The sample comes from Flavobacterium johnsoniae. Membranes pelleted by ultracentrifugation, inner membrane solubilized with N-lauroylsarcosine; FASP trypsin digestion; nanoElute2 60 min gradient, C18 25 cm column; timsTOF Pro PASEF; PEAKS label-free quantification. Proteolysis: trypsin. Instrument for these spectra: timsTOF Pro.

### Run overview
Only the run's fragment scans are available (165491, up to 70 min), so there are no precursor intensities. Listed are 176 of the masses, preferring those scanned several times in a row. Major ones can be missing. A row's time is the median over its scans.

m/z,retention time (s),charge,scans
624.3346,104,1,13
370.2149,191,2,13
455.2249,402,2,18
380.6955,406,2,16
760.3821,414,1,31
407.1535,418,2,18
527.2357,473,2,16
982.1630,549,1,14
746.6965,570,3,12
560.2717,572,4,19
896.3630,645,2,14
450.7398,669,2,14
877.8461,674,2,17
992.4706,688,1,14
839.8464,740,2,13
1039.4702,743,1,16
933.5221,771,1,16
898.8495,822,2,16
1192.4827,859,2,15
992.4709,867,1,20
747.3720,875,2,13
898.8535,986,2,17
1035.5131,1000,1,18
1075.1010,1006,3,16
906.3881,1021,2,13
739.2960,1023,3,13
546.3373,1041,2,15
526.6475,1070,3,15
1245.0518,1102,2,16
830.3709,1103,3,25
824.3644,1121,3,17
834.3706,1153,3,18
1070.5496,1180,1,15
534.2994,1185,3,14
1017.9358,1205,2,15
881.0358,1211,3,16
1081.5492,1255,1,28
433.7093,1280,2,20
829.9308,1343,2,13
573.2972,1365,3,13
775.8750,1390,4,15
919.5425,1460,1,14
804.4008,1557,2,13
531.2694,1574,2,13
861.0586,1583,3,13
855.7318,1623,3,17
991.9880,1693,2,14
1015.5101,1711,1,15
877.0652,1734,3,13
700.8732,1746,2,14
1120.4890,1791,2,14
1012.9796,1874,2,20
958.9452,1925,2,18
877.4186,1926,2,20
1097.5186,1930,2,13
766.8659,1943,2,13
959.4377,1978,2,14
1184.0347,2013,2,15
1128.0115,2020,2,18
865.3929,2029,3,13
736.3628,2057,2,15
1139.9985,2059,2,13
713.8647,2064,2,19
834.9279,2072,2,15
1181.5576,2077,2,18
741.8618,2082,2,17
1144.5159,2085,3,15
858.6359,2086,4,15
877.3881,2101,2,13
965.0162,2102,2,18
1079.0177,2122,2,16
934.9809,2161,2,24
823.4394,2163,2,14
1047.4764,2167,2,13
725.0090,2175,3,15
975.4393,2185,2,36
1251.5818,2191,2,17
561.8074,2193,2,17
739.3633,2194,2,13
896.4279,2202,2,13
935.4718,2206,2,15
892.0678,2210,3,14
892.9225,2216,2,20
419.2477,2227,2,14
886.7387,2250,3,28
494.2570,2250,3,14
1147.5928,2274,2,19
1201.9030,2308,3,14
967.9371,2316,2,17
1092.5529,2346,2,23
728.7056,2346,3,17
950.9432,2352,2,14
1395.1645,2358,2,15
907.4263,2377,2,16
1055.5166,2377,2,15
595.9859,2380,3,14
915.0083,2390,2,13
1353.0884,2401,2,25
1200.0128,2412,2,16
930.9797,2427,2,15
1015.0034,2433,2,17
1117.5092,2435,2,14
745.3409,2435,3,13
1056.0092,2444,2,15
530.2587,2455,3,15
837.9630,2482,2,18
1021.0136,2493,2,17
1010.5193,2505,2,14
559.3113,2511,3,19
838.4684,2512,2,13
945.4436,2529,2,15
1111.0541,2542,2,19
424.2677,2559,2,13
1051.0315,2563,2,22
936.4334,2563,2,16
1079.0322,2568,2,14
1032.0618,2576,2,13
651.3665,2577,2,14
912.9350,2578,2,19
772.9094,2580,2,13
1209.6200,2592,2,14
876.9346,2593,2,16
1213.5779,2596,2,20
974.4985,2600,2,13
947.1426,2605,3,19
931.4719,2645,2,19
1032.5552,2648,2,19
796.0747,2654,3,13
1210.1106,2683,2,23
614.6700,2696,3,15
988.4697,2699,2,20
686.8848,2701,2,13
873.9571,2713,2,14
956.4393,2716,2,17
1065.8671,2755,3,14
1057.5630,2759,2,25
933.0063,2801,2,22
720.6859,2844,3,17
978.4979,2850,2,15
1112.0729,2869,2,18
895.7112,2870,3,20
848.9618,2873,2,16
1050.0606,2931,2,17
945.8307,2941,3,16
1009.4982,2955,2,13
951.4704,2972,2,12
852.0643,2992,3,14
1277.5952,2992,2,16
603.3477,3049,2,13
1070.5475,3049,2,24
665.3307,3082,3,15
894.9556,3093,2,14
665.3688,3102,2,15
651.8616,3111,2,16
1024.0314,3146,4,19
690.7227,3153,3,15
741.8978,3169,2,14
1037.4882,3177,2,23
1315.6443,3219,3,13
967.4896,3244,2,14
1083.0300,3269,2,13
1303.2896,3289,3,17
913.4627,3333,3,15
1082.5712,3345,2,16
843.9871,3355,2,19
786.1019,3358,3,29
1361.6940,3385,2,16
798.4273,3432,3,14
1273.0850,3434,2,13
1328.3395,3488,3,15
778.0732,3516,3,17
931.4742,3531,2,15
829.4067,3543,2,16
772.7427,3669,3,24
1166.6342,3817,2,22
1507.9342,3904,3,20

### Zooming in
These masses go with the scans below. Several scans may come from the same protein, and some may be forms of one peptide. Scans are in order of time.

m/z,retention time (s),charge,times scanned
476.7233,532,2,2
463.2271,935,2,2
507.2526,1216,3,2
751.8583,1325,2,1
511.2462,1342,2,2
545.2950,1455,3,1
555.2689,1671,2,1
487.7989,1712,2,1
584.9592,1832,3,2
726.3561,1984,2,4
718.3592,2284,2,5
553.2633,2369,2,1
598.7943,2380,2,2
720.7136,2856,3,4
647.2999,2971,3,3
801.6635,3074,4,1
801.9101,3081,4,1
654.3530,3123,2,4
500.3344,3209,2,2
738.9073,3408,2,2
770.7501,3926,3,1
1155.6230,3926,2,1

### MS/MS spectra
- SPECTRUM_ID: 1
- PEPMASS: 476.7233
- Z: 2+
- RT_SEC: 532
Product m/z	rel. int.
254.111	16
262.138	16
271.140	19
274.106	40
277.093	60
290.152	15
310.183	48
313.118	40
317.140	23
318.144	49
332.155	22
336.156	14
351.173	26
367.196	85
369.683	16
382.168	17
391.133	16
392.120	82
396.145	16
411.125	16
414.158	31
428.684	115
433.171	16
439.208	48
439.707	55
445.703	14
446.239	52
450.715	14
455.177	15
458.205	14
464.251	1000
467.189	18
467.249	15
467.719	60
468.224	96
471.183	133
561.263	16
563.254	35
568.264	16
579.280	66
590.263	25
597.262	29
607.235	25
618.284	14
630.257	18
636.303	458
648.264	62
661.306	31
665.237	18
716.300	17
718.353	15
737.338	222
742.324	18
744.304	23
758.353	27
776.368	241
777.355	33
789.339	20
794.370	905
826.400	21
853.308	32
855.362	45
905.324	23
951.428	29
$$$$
Best hit: GTGTGDPGYK (prob. 99%)
Peak identities: 367.196: y3, 464.251: y4, 579.280: y5, 636.303: y6, 737.338: y7, 794.370: y8, 317.140: b4, 446.239: y4-H2O, 561.263: y5-H2O, 618.284: y6-H2O, 776.368: y8-H2O, 777.355: y8-NH3, 439.208: y9-H2O^2, 471.183: b6-H2O, 467.719: precursor-H2O^2, 274.106: internal TGD, 318.144: internal PGY, 433.171: internal DPGY

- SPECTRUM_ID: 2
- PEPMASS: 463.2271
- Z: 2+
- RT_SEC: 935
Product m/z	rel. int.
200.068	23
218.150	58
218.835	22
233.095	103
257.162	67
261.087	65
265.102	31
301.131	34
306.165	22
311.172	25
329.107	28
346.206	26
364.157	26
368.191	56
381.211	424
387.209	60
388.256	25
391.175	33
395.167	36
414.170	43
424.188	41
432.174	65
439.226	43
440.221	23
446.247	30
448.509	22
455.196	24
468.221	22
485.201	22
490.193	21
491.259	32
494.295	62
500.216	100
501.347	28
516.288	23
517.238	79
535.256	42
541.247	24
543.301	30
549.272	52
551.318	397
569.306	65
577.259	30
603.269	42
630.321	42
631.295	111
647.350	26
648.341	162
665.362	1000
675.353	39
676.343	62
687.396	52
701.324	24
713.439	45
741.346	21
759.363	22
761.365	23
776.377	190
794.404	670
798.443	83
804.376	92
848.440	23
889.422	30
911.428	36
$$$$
Best hit: MENGIYAK (prob. 99%)
Peak identities: 218.150: y2, 381.211: y3, 494.295: y4, 551.318: y5, 665.362: y6, 794.404: y7, 261.087: b2, 648.341: y6-NH3, 233.095: a2

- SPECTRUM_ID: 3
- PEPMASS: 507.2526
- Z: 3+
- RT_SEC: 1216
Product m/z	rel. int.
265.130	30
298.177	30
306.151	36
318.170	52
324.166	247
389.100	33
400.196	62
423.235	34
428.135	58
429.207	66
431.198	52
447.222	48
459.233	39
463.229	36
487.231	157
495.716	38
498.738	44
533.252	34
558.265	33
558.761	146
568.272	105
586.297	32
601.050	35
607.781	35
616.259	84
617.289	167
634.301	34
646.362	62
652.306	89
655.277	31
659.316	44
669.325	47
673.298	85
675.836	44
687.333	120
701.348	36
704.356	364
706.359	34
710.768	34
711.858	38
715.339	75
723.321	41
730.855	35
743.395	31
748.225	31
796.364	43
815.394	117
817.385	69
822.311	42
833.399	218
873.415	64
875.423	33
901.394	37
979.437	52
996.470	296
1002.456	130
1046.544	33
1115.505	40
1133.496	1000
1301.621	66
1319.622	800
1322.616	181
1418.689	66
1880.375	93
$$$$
Best hit: TVSVHYEGSLENGK (prob. 99%)
Peak identities: 447.222: y4, 324.166: y6^2, 704.356: y7, 833.399: y8, 996.470: y9, 498.738: y9^2, 1319.622: y12, 1418.689: y13, 687.333: b6, 873.415: b8, 429.207: y4-H2O, 815.394: y8-H2O, 979.437: y9-NH3, 1115.505: y10-H2O, 558.265: y10-H2O^2, 558.761: y10-NH3^2, 1301.621: y12-H2O, 701.348: y13-NH3^2, 669.325: b6-H2O, 400.196: internal VHY, 423.235: internal VSVH, 487.231: internal SVHY

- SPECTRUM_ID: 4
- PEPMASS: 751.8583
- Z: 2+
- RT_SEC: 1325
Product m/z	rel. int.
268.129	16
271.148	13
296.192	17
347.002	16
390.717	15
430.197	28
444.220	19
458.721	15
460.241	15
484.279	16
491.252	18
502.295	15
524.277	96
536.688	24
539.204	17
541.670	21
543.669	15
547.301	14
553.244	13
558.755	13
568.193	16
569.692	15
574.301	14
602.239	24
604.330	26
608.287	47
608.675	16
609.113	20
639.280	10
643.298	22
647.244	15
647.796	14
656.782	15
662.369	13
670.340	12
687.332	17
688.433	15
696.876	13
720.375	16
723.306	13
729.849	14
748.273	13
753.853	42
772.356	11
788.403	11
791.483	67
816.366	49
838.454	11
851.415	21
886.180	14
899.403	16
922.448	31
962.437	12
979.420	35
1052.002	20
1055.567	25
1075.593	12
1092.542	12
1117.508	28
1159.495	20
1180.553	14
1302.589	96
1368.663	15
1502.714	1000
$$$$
Best hit: TVSVHYEGSLEN[Ammonia-loss]GK (prob. 30%)
Peak identities: 430.197: y4, 687.332: y7, 816.366: y8, 979.420: y9, 558.755: y10^2, 608.287: y11^2, 1302.589: y12, 524.277: b5, 643.298: y12-NH3^2, 1502.714: precursor

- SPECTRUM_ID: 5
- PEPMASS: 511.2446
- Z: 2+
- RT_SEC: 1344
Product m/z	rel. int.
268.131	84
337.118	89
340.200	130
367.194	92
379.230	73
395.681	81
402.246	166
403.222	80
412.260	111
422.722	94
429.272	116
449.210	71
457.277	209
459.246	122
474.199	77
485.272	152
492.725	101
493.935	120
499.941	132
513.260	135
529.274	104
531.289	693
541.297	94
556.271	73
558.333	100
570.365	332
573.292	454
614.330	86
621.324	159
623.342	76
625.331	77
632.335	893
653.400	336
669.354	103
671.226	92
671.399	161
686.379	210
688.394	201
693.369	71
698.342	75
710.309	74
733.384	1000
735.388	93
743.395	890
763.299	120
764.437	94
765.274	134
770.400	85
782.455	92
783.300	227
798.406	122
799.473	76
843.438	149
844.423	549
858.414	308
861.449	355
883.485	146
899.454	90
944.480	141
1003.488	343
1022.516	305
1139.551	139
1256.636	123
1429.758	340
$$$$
Best hit: YDGLNFHR (prob. 99%)
Peak identities: 459.246: y3, 573.292: y4, 686.379: y5, 743.395: y6, 858.414: y7, 449.210: b4, 710.309: b6, 556.271: y4-NH3, 669.354: y5-NH3

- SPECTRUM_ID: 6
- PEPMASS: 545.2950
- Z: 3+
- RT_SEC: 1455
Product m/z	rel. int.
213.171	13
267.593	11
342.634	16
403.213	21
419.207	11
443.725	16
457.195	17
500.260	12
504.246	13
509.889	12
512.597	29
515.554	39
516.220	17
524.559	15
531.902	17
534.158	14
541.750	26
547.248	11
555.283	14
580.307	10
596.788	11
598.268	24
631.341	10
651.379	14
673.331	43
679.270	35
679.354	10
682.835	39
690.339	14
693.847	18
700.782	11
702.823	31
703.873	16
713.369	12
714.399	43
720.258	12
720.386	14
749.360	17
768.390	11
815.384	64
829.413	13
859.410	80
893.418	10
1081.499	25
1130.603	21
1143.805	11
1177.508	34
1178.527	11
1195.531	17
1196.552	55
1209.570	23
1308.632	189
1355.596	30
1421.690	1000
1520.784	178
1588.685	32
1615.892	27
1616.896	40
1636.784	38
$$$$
Best hit: LVLLNSTSKEDSAEK (prob. 90%)
Peak identities: 893.418: y8, 1081.499: y10, 1195.531: y11, 598.268: y11^2, 1308.632: y12, 1421.690: y13, 1520.784: y14, 1178.527: y11-NH3

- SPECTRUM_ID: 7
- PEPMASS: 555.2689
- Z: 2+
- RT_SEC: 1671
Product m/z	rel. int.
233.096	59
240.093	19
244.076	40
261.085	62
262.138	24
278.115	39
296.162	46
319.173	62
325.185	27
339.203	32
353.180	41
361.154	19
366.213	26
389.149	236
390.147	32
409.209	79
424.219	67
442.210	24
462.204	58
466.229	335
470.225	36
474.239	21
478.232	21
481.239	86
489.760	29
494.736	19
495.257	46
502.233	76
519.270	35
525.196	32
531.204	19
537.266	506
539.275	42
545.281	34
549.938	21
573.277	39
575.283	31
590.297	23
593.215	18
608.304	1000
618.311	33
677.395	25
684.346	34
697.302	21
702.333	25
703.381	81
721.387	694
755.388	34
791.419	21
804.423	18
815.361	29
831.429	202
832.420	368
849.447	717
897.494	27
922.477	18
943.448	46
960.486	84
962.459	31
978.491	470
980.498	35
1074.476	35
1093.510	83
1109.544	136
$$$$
Best hit: MEQLAAGFDK (prob. 99%)
Peak identities: 262.138: y2, 409.209: y3, 466.229: y4, 537.266: y5, 608.304: y6, 721.387: y7, 849.447: y8, 978.491: y9, 389.149: b3, 502.233: b4, 590.297: y6-H2O, 703.381: y7-H2O, 831.429: y8-H2O, 832.420: y8-NH3, 960.486: y9-H2O, 481.239: y9-NH3^2, 233.096: a2, 361.154: a3, 474.239: a4

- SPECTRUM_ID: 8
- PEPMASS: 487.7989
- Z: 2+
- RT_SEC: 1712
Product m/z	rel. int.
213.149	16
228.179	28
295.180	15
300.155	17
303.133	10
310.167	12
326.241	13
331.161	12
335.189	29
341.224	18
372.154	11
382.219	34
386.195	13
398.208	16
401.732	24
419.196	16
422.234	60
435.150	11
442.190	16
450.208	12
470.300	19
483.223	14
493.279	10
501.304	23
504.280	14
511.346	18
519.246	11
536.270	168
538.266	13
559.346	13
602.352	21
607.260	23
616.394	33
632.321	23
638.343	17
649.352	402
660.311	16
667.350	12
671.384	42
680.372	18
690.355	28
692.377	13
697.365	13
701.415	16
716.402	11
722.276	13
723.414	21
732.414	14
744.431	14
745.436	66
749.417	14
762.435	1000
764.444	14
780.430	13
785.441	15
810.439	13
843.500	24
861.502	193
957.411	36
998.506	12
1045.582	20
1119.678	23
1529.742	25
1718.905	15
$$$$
Best hit: LVLLNSTSK (prob. 99%)
Peak identities: 335.189: y3, 536.270: y5, 649.352: y6, 762.435: y7, 861.502: y8, 326.241: b3, 519.246: y5-NH3, 632.321: y6-NH3, 744.431: y7-H2O, 843.500: y8-H2O

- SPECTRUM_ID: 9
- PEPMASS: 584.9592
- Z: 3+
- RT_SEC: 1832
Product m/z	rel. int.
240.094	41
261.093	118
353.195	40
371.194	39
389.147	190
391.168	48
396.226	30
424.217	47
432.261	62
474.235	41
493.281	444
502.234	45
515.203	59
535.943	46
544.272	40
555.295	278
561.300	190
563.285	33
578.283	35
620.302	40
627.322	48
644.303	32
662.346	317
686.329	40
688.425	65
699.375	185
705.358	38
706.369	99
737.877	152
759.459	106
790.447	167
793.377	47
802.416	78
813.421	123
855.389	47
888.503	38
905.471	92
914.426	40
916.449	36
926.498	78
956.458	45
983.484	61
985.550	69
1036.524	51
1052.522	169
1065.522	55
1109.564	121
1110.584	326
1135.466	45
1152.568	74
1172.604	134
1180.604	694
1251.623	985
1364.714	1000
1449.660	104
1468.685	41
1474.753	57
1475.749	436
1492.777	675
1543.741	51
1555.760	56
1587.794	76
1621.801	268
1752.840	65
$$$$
Compared with scan 7, this peptide measures about 643.33 Da heavier. Shared peaks include that scan's b3 and b4. Shifted by that mass: scan 7's y2 to 905.471 (y8 here), y3 to 1052.522 (y9 here), y4 to 1109.564 (y10 here), y5 to 1180.604 (y11 here), y6 to 1251.623 (y12 here).
Best hit: MEQLAAGFDKTESGLR (prob. 99%)
Peak identities: 432.261: y4, 561.300: y5, 662.346: y6, 790.447: y7, 905.471: y8, 1052.522: y9, 1109.564: y10, 1180.604: y11, 1251.623: y12, 1364.714: y13, 1492.777: y14, 1621.801: y15, 261.093: b2, 389.147: b3, 502.234: b4, 644.303: b6, 544.272: y5-NH3, 1474.753: y14-H2O, 1475.749: y14-NH3, 737.877: y14-H2O^2, 802.416: y15-H2O^2, 474.235: a4, 371.194: internal EQL

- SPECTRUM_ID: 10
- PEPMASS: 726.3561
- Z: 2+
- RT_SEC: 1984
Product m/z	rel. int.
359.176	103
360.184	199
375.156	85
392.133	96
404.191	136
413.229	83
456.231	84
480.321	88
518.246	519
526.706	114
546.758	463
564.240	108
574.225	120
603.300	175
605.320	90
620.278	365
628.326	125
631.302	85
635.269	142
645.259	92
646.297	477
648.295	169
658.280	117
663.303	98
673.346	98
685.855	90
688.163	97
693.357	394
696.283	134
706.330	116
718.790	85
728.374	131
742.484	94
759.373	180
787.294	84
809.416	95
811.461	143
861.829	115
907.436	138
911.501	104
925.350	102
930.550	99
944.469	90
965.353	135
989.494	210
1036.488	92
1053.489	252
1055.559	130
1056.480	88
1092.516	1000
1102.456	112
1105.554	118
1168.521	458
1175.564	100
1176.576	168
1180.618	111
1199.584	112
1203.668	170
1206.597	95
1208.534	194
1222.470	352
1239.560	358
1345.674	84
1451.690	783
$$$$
Best hit: VIADFM[Oxidation]IQGGC[Carbamidomethyl]PK (prob. 99%)
Peak identities: 404.191: y3, 518.246: y5, 646.297: y6, 759.373: y7, 1053.489: y9, 1168.521: y10, 1239.560: y11, 620.278: y11^2, 1208.534: b11

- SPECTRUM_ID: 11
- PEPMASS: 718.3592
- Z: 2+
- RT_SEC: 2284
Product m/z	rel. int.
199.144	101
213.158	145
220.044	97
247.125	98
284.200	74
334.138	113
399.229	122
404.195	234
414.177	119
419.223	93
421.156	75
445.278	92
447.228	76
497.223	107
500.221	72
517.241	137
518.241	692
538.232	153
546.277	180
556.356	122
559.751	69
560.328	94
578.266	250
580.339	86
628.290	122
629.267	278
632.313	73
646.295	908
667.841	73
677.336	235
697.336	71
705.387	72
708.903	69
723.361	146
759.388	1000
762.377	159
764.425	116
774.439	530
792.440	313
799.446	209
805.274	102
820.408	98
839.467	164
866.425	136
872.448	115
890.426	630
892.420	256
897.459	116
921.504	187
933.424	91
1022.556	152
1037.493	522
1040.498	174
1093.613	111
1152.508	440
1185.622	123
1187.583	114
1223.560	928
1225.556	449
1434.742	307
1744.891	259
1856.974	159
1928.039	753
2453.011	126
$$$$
Relative to scan 10, the neutral mass is about 15.99 Da lighter. Shared peaks include that scan's y3, y5, y6 and y7. Shifted by that mass: scan 10's y9 to 1037.493, y10 to 1152.508, y11 to 1223.560.
Best hit: VIADFMIQGGC[Carbamidomethyl]PK (prob. 99%)
Peak identities: 404.195: y3, 518.241: y5, 646.295: y6, 759.388: y7, 890.426: y8, 1037.493: y9, 1152.508: y10, 1223.560: y11, 213.158: b2, 284.200: b3, 399.229: b4, 677.336: b6, 629.267: y6-NH3, 447.228: internal IADF

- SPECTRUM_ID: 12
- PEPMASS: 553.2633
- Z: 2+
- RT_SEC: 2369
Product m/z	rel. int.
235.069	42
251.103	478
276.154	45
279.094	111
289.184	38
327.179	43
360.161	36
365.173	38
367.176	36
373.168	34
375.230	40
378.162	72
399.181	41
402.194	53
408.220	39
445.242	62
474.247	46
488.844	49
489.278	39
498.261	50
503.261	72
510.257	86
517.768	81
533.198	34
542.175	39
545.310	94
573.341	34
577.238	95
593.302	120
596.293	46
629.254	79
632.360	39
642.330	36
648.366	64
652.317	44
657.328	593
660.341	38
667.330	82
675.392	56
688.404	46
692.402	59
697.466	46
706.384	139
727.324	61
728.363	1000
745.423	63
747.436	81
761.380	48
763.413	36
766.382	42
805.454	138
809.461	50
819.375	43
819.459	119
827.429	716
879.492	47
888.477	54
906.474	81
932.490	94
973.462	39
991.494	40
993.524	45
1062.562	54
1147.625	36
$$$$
Best hit: DYVAFFSEK (prob. 99%)
Peak identities: 276.154: y2, 510.257: y4, 657.328: y5, 728.363: y6, 827.429: y7, 279.094: b2, 378.162: b3, 973.462: y8-NH3, 360.161: b3-H2O, 251.103: a2

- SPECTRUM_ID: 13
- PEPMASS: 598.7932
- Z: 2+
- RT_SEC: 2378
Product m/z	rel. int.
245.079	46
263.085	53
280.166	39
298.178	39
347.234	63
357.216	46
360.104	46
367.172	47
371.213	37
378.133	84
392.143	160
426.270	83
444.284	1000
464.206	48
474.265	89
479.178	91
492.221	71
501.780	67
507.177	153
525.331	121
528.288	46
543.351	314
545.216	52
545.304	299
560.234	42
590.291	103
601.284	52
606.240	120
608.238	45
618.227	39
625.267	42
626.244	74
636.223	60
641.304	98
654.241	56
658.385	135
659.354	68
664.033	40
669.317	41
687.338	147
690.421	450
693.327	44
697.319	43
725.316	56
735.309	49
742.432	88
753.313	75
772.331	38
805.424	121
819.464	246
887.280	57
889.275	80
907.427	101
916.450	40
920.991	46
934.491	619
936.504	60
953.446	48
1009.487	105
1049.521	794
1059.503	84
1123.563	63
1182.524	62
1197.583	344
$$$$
Best hit: FDDEFVPSLK (prob. 99%)
Peak identities: 347.234: y3, 444.284: y4, 543.351: y5, 690.421: y6, 819.464: y7, 934.491: y8, 1049.521: y9, 378.133: b3, 507.177: b4, 654.241: b5, 753.313: b6, 426.270: y4-H2O, 735.309: b6-H2O, 479.178: a4, 725.316: a6, 590.291: precursor-NH3^2, 245.079: internal DE, 280.166: internal PSL-H2O, 298.178: internal PSL, 360.104: internal DDE

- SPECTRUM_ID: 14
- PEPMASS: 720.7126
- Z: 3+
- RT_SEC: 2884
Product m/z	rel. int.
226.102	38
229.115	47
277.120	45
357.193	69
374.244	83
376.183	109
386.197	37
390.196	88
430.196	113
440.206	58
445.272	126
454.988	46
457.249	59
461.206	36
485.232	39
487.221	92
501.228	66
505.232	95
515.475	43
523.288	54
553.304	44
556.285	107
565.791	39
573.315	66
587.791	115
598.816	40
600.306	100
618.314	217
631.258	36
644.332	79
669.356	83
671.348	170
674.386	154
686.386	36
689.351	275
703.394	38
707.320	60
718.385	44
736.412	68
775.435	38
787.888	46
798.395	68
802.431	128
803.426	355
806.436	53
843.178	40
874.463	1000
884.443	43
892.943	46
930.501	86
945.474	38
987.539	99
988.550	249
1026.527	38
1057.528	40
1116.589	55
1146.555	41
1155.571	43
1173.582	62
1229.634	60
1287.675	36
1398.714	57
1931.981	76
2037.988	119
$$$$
Best hit: no confident match

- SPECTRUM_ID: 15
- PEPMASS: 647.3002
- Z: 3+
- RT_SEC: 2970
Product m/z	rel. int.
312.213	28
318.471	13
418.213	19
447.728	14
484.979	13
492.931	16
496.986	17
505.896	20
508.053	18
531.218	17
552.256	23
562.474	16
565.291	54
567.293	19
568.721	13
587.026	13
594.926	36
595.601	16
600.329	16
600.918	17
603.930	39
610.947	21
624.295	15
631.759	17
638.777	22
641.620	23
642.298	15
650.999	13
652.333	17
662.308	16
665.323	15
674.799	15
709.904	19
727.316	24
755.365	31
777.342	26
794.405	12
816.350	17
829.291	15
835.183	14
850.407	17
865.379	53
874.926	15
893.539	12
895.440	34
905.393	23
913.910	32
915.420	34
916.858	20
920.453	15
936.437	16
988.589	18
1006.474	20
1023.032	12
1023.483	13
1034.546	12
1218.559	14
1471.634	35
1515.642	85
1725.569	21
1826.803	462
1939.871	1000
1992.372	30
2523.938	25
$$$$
Best hit: no reliable match

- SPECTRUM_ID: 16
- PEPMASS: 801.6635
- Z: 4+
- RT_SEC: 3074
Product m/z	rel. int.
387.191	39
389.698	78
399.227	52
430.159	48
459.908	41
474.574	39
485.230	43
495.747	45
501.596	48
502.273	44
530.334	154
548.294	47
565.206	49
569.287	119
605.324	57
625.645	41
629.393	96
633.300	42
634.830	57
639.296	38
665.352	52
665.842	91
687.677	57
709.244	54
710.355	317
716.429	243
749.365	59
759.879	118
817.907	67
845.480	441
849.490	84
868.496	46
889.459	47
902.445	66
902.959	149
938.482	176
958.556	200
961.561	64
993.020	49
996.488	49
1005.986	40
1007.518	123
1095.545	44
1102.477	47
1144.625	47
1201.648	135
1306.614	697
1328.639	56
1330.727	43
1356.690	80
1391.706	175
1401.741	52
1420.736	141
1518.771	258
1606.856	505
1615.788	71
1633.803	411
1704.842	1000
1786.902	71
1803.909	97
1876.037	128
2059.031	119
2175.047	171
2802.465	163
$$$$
Best hit: HTVFGHVVEGQDIVDAVAQGDALESVEIIR (prob. 99%)
Peak identities: 530.334: y4, 629.393: y5, 716.429: y6, 845.480: y7, 958.556: y8, 1144.625: y10, 1201.648: y11, 665.352: y12^2, 389.698: b7^2, 1306.614: b12, 710.355: b13^2, 1518.771: b14, 759.879: b14^2, 1633.803: b15, 1704.842: b16, 1803.909: b17, 902.445: b17^2, 625.645: b18^3, 2175.047: b21, 749.365: b22^3, 1615.788: b15-H2O, 1786.902: b17-NH3, 1328.639: b26-H2O^2, 399.227: internal IVDA, 430.159: internal EGQD

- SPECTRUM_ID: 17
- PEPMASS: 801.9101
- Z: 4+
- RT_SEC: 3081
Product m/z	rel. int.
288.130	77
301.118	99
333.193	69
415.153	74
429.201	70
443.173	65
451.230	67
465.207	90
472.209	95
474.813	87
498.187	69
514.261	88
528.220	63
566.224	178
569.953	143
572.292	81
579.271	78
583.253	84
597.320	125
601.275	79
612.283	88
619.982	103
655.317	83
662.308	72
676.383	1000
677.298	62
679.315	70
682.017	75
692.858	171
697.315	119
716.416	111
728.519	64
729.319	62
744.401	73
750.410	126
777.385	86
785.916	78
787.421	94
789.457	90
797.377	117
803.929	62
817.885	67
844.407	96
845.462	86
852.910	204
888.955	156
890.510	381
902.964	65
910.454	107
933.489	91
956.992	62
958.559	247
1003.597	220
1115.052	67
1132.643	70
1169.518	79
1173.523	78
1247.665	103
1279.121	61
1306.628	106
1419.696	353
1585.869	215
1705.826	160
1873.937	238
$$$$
Best hit: unidentified

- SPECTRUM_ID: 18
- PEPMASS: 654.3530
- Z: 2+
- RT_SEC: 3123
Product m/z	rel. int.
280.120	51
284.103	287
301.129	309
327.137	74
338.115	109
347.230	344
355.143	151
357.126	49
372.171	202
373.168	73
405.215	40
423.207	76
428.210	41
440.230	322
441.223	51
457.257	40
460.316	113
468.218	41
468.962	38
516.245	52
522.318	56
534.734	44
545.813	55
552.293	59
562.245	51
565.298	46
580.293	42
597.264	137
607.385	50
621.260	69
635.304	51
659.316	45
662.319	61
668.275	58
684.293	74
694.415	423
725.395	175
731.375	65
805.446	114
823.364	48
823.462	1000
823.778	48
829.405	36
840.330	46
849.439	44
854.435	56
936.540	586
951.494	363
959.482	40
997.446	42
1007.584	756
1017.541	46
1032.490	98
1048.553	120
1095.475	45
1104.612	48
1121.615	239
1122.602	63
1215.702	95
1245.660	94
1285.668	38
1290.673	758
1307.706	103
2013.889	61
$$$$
Best hit: WNAIESFISLK (prob. 99%)
Peak identities: 347.230: y3, 460.316: y4, 607.385: y5, 694.415: y6, 823.462: y7, 936.540: y8, 1007.584: y9, 1121.615: y10, 301.129: b2, 372.171: b3, 805.446: y7-H2O, 1104.612: y10-NH3, 284.103: b2-NH3, 355.143: b3-NH3, 468.218: b4-NH3, 597.264: b5-NH3, 684.293: b6-NH3, 1307.706: precursor

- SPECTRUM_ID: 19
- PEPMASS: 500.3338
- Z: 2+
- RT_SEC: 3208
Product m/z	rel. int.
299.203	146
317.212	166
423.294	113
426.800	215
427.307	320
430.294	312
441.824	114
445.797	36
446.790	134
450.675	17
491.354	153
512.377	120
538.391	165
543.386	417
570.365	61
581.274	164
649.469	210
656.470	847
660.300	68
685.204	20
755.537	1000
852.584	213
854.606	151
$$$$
Best hit: FPVLLILGK (prob. 99%)
Peak identities: 317.212: y3, 543.386: y5, 656.470: y6, 755.537: y7, 852.584: y8, 426.800: y8^2, 570.365: b5, 423.294: internal PVLL

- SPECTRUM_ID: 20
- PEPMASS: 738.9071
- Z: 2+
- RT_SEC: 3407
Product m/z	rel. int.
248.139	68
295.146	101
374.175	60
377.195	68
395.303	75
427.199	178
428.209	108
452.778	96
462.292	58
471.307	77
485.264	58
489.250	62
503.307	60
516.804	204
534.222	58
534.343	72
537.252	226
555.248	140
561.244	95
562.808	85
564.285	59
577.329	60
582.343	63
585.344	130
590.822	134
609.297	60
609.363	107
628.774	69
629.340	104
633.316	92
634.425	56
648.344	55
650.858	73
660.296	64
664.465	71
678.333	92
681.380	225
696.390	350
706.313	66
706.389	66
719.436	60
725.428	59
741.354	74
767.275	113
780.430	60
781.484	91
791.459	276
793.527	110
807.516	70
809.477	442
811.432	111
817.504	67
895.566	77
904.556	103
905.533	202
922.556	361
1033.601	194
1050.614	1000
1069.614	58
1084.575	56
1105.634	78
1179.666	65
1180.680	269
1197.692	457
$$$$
Best hit: EELKPVLLQFFN (prob. 99%)
Peak identities: 427.199: y3, 555.248: y4, 1105.634: y9, 696.390: b6, 809.477: b7, 922.556: b8, 1050.614: b9, 1197.692: b10, 791.459: b7-H2O, 904.556: b8-H2O, 905.533: b8-NH3, 452.778: b8-H2O^2, 1033.601: b9-NH3, 516.804: b9-H2O^2, 1179.666: b10-H2O, 781.484: a7

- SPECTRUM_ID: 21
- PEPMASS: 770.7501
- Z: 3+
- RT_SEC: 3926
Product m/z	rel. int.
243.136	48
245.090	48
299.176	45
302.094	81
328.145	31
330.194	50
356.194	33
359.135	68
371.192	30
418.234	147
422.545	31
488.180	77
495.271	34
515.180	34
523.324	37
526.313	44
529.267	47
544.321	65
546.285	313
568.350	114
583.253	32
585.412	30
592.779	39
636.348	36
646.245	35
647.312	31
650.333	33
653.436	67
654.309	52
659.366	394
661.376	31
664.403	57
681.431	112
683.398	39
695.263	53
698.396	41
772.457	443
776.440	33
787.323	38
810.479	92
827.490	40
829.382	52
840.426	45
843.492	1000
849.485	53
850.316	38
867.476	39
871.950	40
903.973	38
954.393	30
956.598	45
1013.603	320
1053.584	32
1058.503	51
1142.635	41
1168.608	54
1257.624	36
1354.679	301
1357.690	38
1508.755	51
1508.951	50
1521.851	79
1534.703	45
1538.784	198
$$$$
Best hit: LGIGQVIEGWDEGIALLQVGDK (prob. 99%)
Peak identities: 418.234: y4, 546.285: y5, 659.366: y6, 330.194: y6^2, 772.457: y7, 843.492: y8, 1013.603: y10, 1142.635: y11, 871.950: y16^2, 568.350: b6, 681.431: b7, 810.479: b8, 1053.584: b10, 1168.608: b11, 1354.679: b13, 1538.784: b15, 529.267: y5-NH3, 664.403: b7-NH3, 849.485: b9-H2O, 653.436: a7, 243.136: internal IE, 356.194: internal GIGQ, 359.135: internal GWD, 371.192: internal EGIA, 488.180: internal EGWD

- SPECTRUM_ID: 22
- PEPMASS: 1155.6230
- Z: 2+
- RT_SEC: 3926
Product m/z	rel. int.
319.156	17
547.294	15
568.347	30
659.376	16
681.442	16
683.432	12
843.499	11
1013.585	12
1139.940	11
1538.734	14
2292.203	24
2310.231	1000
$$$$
The same neutral mass as scan 21, in a different charge state and at about the same time. Shared peaks include that scan's b6, b7, y6, y8 and y10.
Best hit: LGIGQVIEGWDEGIALLQVGDK (prob. 90%)
Peak identities: 319.156: y3, 659.376: y6, 843.499: y8, 1013.585: y10, 568.347: b6, 681.442: b7, 2310.231: precursor

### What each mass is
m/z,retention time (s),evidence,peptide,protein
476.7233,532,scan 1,GTGTGDPGYK,Peptidyl-prolyl cis-trans isomerase (A5FHU6)
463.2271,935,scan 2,MENGIYAK,Peptidyl-prolyl cis-trans isomerase (A5FHU6)
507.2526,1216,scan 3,TVSVHYEGSLENGK,Peptidyl-prolyl cis-trans isomerase (A5FHU6)
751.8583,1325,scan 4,TVSVHYEGSLEN[Ammonia-loss]GK (only a guess),"Peptidyl-prolyl cis-trans isomerase (A5FHU6), if the peptide is right"
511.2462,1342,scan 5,YDGLNFHR,Peptidyl-prolyl cis-trans isomerase (A5FHU6)
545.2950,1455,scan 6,LVLLNSTSKEDSAEK,Peptidase family S33 (A5FM35)
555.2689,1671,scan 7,MEQLAAGFDK,Peptidyl-prolyl cis-trans isomerase (A5FHU6)
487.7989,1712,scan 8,LVLLNSTSK,Peptidase family S33 (A5FM35)
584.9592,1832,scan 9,MEQLAAGFDKTESGLR,Peptidyl-prolyl cis-trans isomerase (A5FHU6)
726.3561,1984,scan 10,VIADFM[Oxidation]IQGGC[Carbamidomethyl]PK,Peptidyl-prolyl cis-trans isomerase (A5FHU6)
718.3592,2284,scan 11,VIADFMIQGGC[Carbamidomethyl]PK,Peptidyl-prolyl cis-trans isomerase (A5FHU6)
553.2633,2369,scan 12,DYVAFFSEK,Peptidase family S33 (A5FM35)
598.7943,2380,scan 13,FDDEFVPSLK,Peptidyl-prolyl cis-trans isomerase (A5FHU6)
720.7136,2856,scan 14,unknown,-
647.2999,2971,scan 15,unknown,-
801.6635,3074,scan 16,HTVFGHVVEGQDIVDAVAQGDALESVEIIR,Peptidyl-prolyl cis-trans isomerase (A5FHU6)
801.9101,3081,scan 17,unknown,-
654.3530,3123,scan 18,WNAIESFISLK,Peptidyl-prolyl cis-trans isomerase (A5FHU6)
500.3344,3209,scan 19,FPVLLILGK,Peptidase family S33 (A5FM35)
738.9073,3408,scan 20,EELKPVLLQFFN,Peptidase family S33 (A5FM35)
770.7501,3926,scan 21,LGIGQVIEGWDEGIALLQVGDK,Peptidyl-prolyl cis-trans isomerase (A5FHU6)
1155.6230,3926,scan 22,LGIGQVIEGWDEGIALLQVGDK,Peptidyl-prolyl cis-trans isomerase (A5FHU6)

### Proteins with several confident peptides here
- Scans 1, 2, 3, 5, 7, 9, 10, 11, 13, 16, 18, 21 and 22: 11 peptides of Peptidyl-prolyl cis-trans isomerase (Fjoh_2191, A5FHU6). These scans cover residues 1-8, 52-92, 127-156, 164-174, 192-207, 224-237 and 253-274 of its 310 residues. Scan 4 may belong here too.
- Scans 6, 8, 12, 19 and 20: 5 peptides of Peptidase family S33 (Fjoh_0693, A5FM35). These scans cover residues 37-45, 113-127, 203-211 and 247-258 of its 258 residues.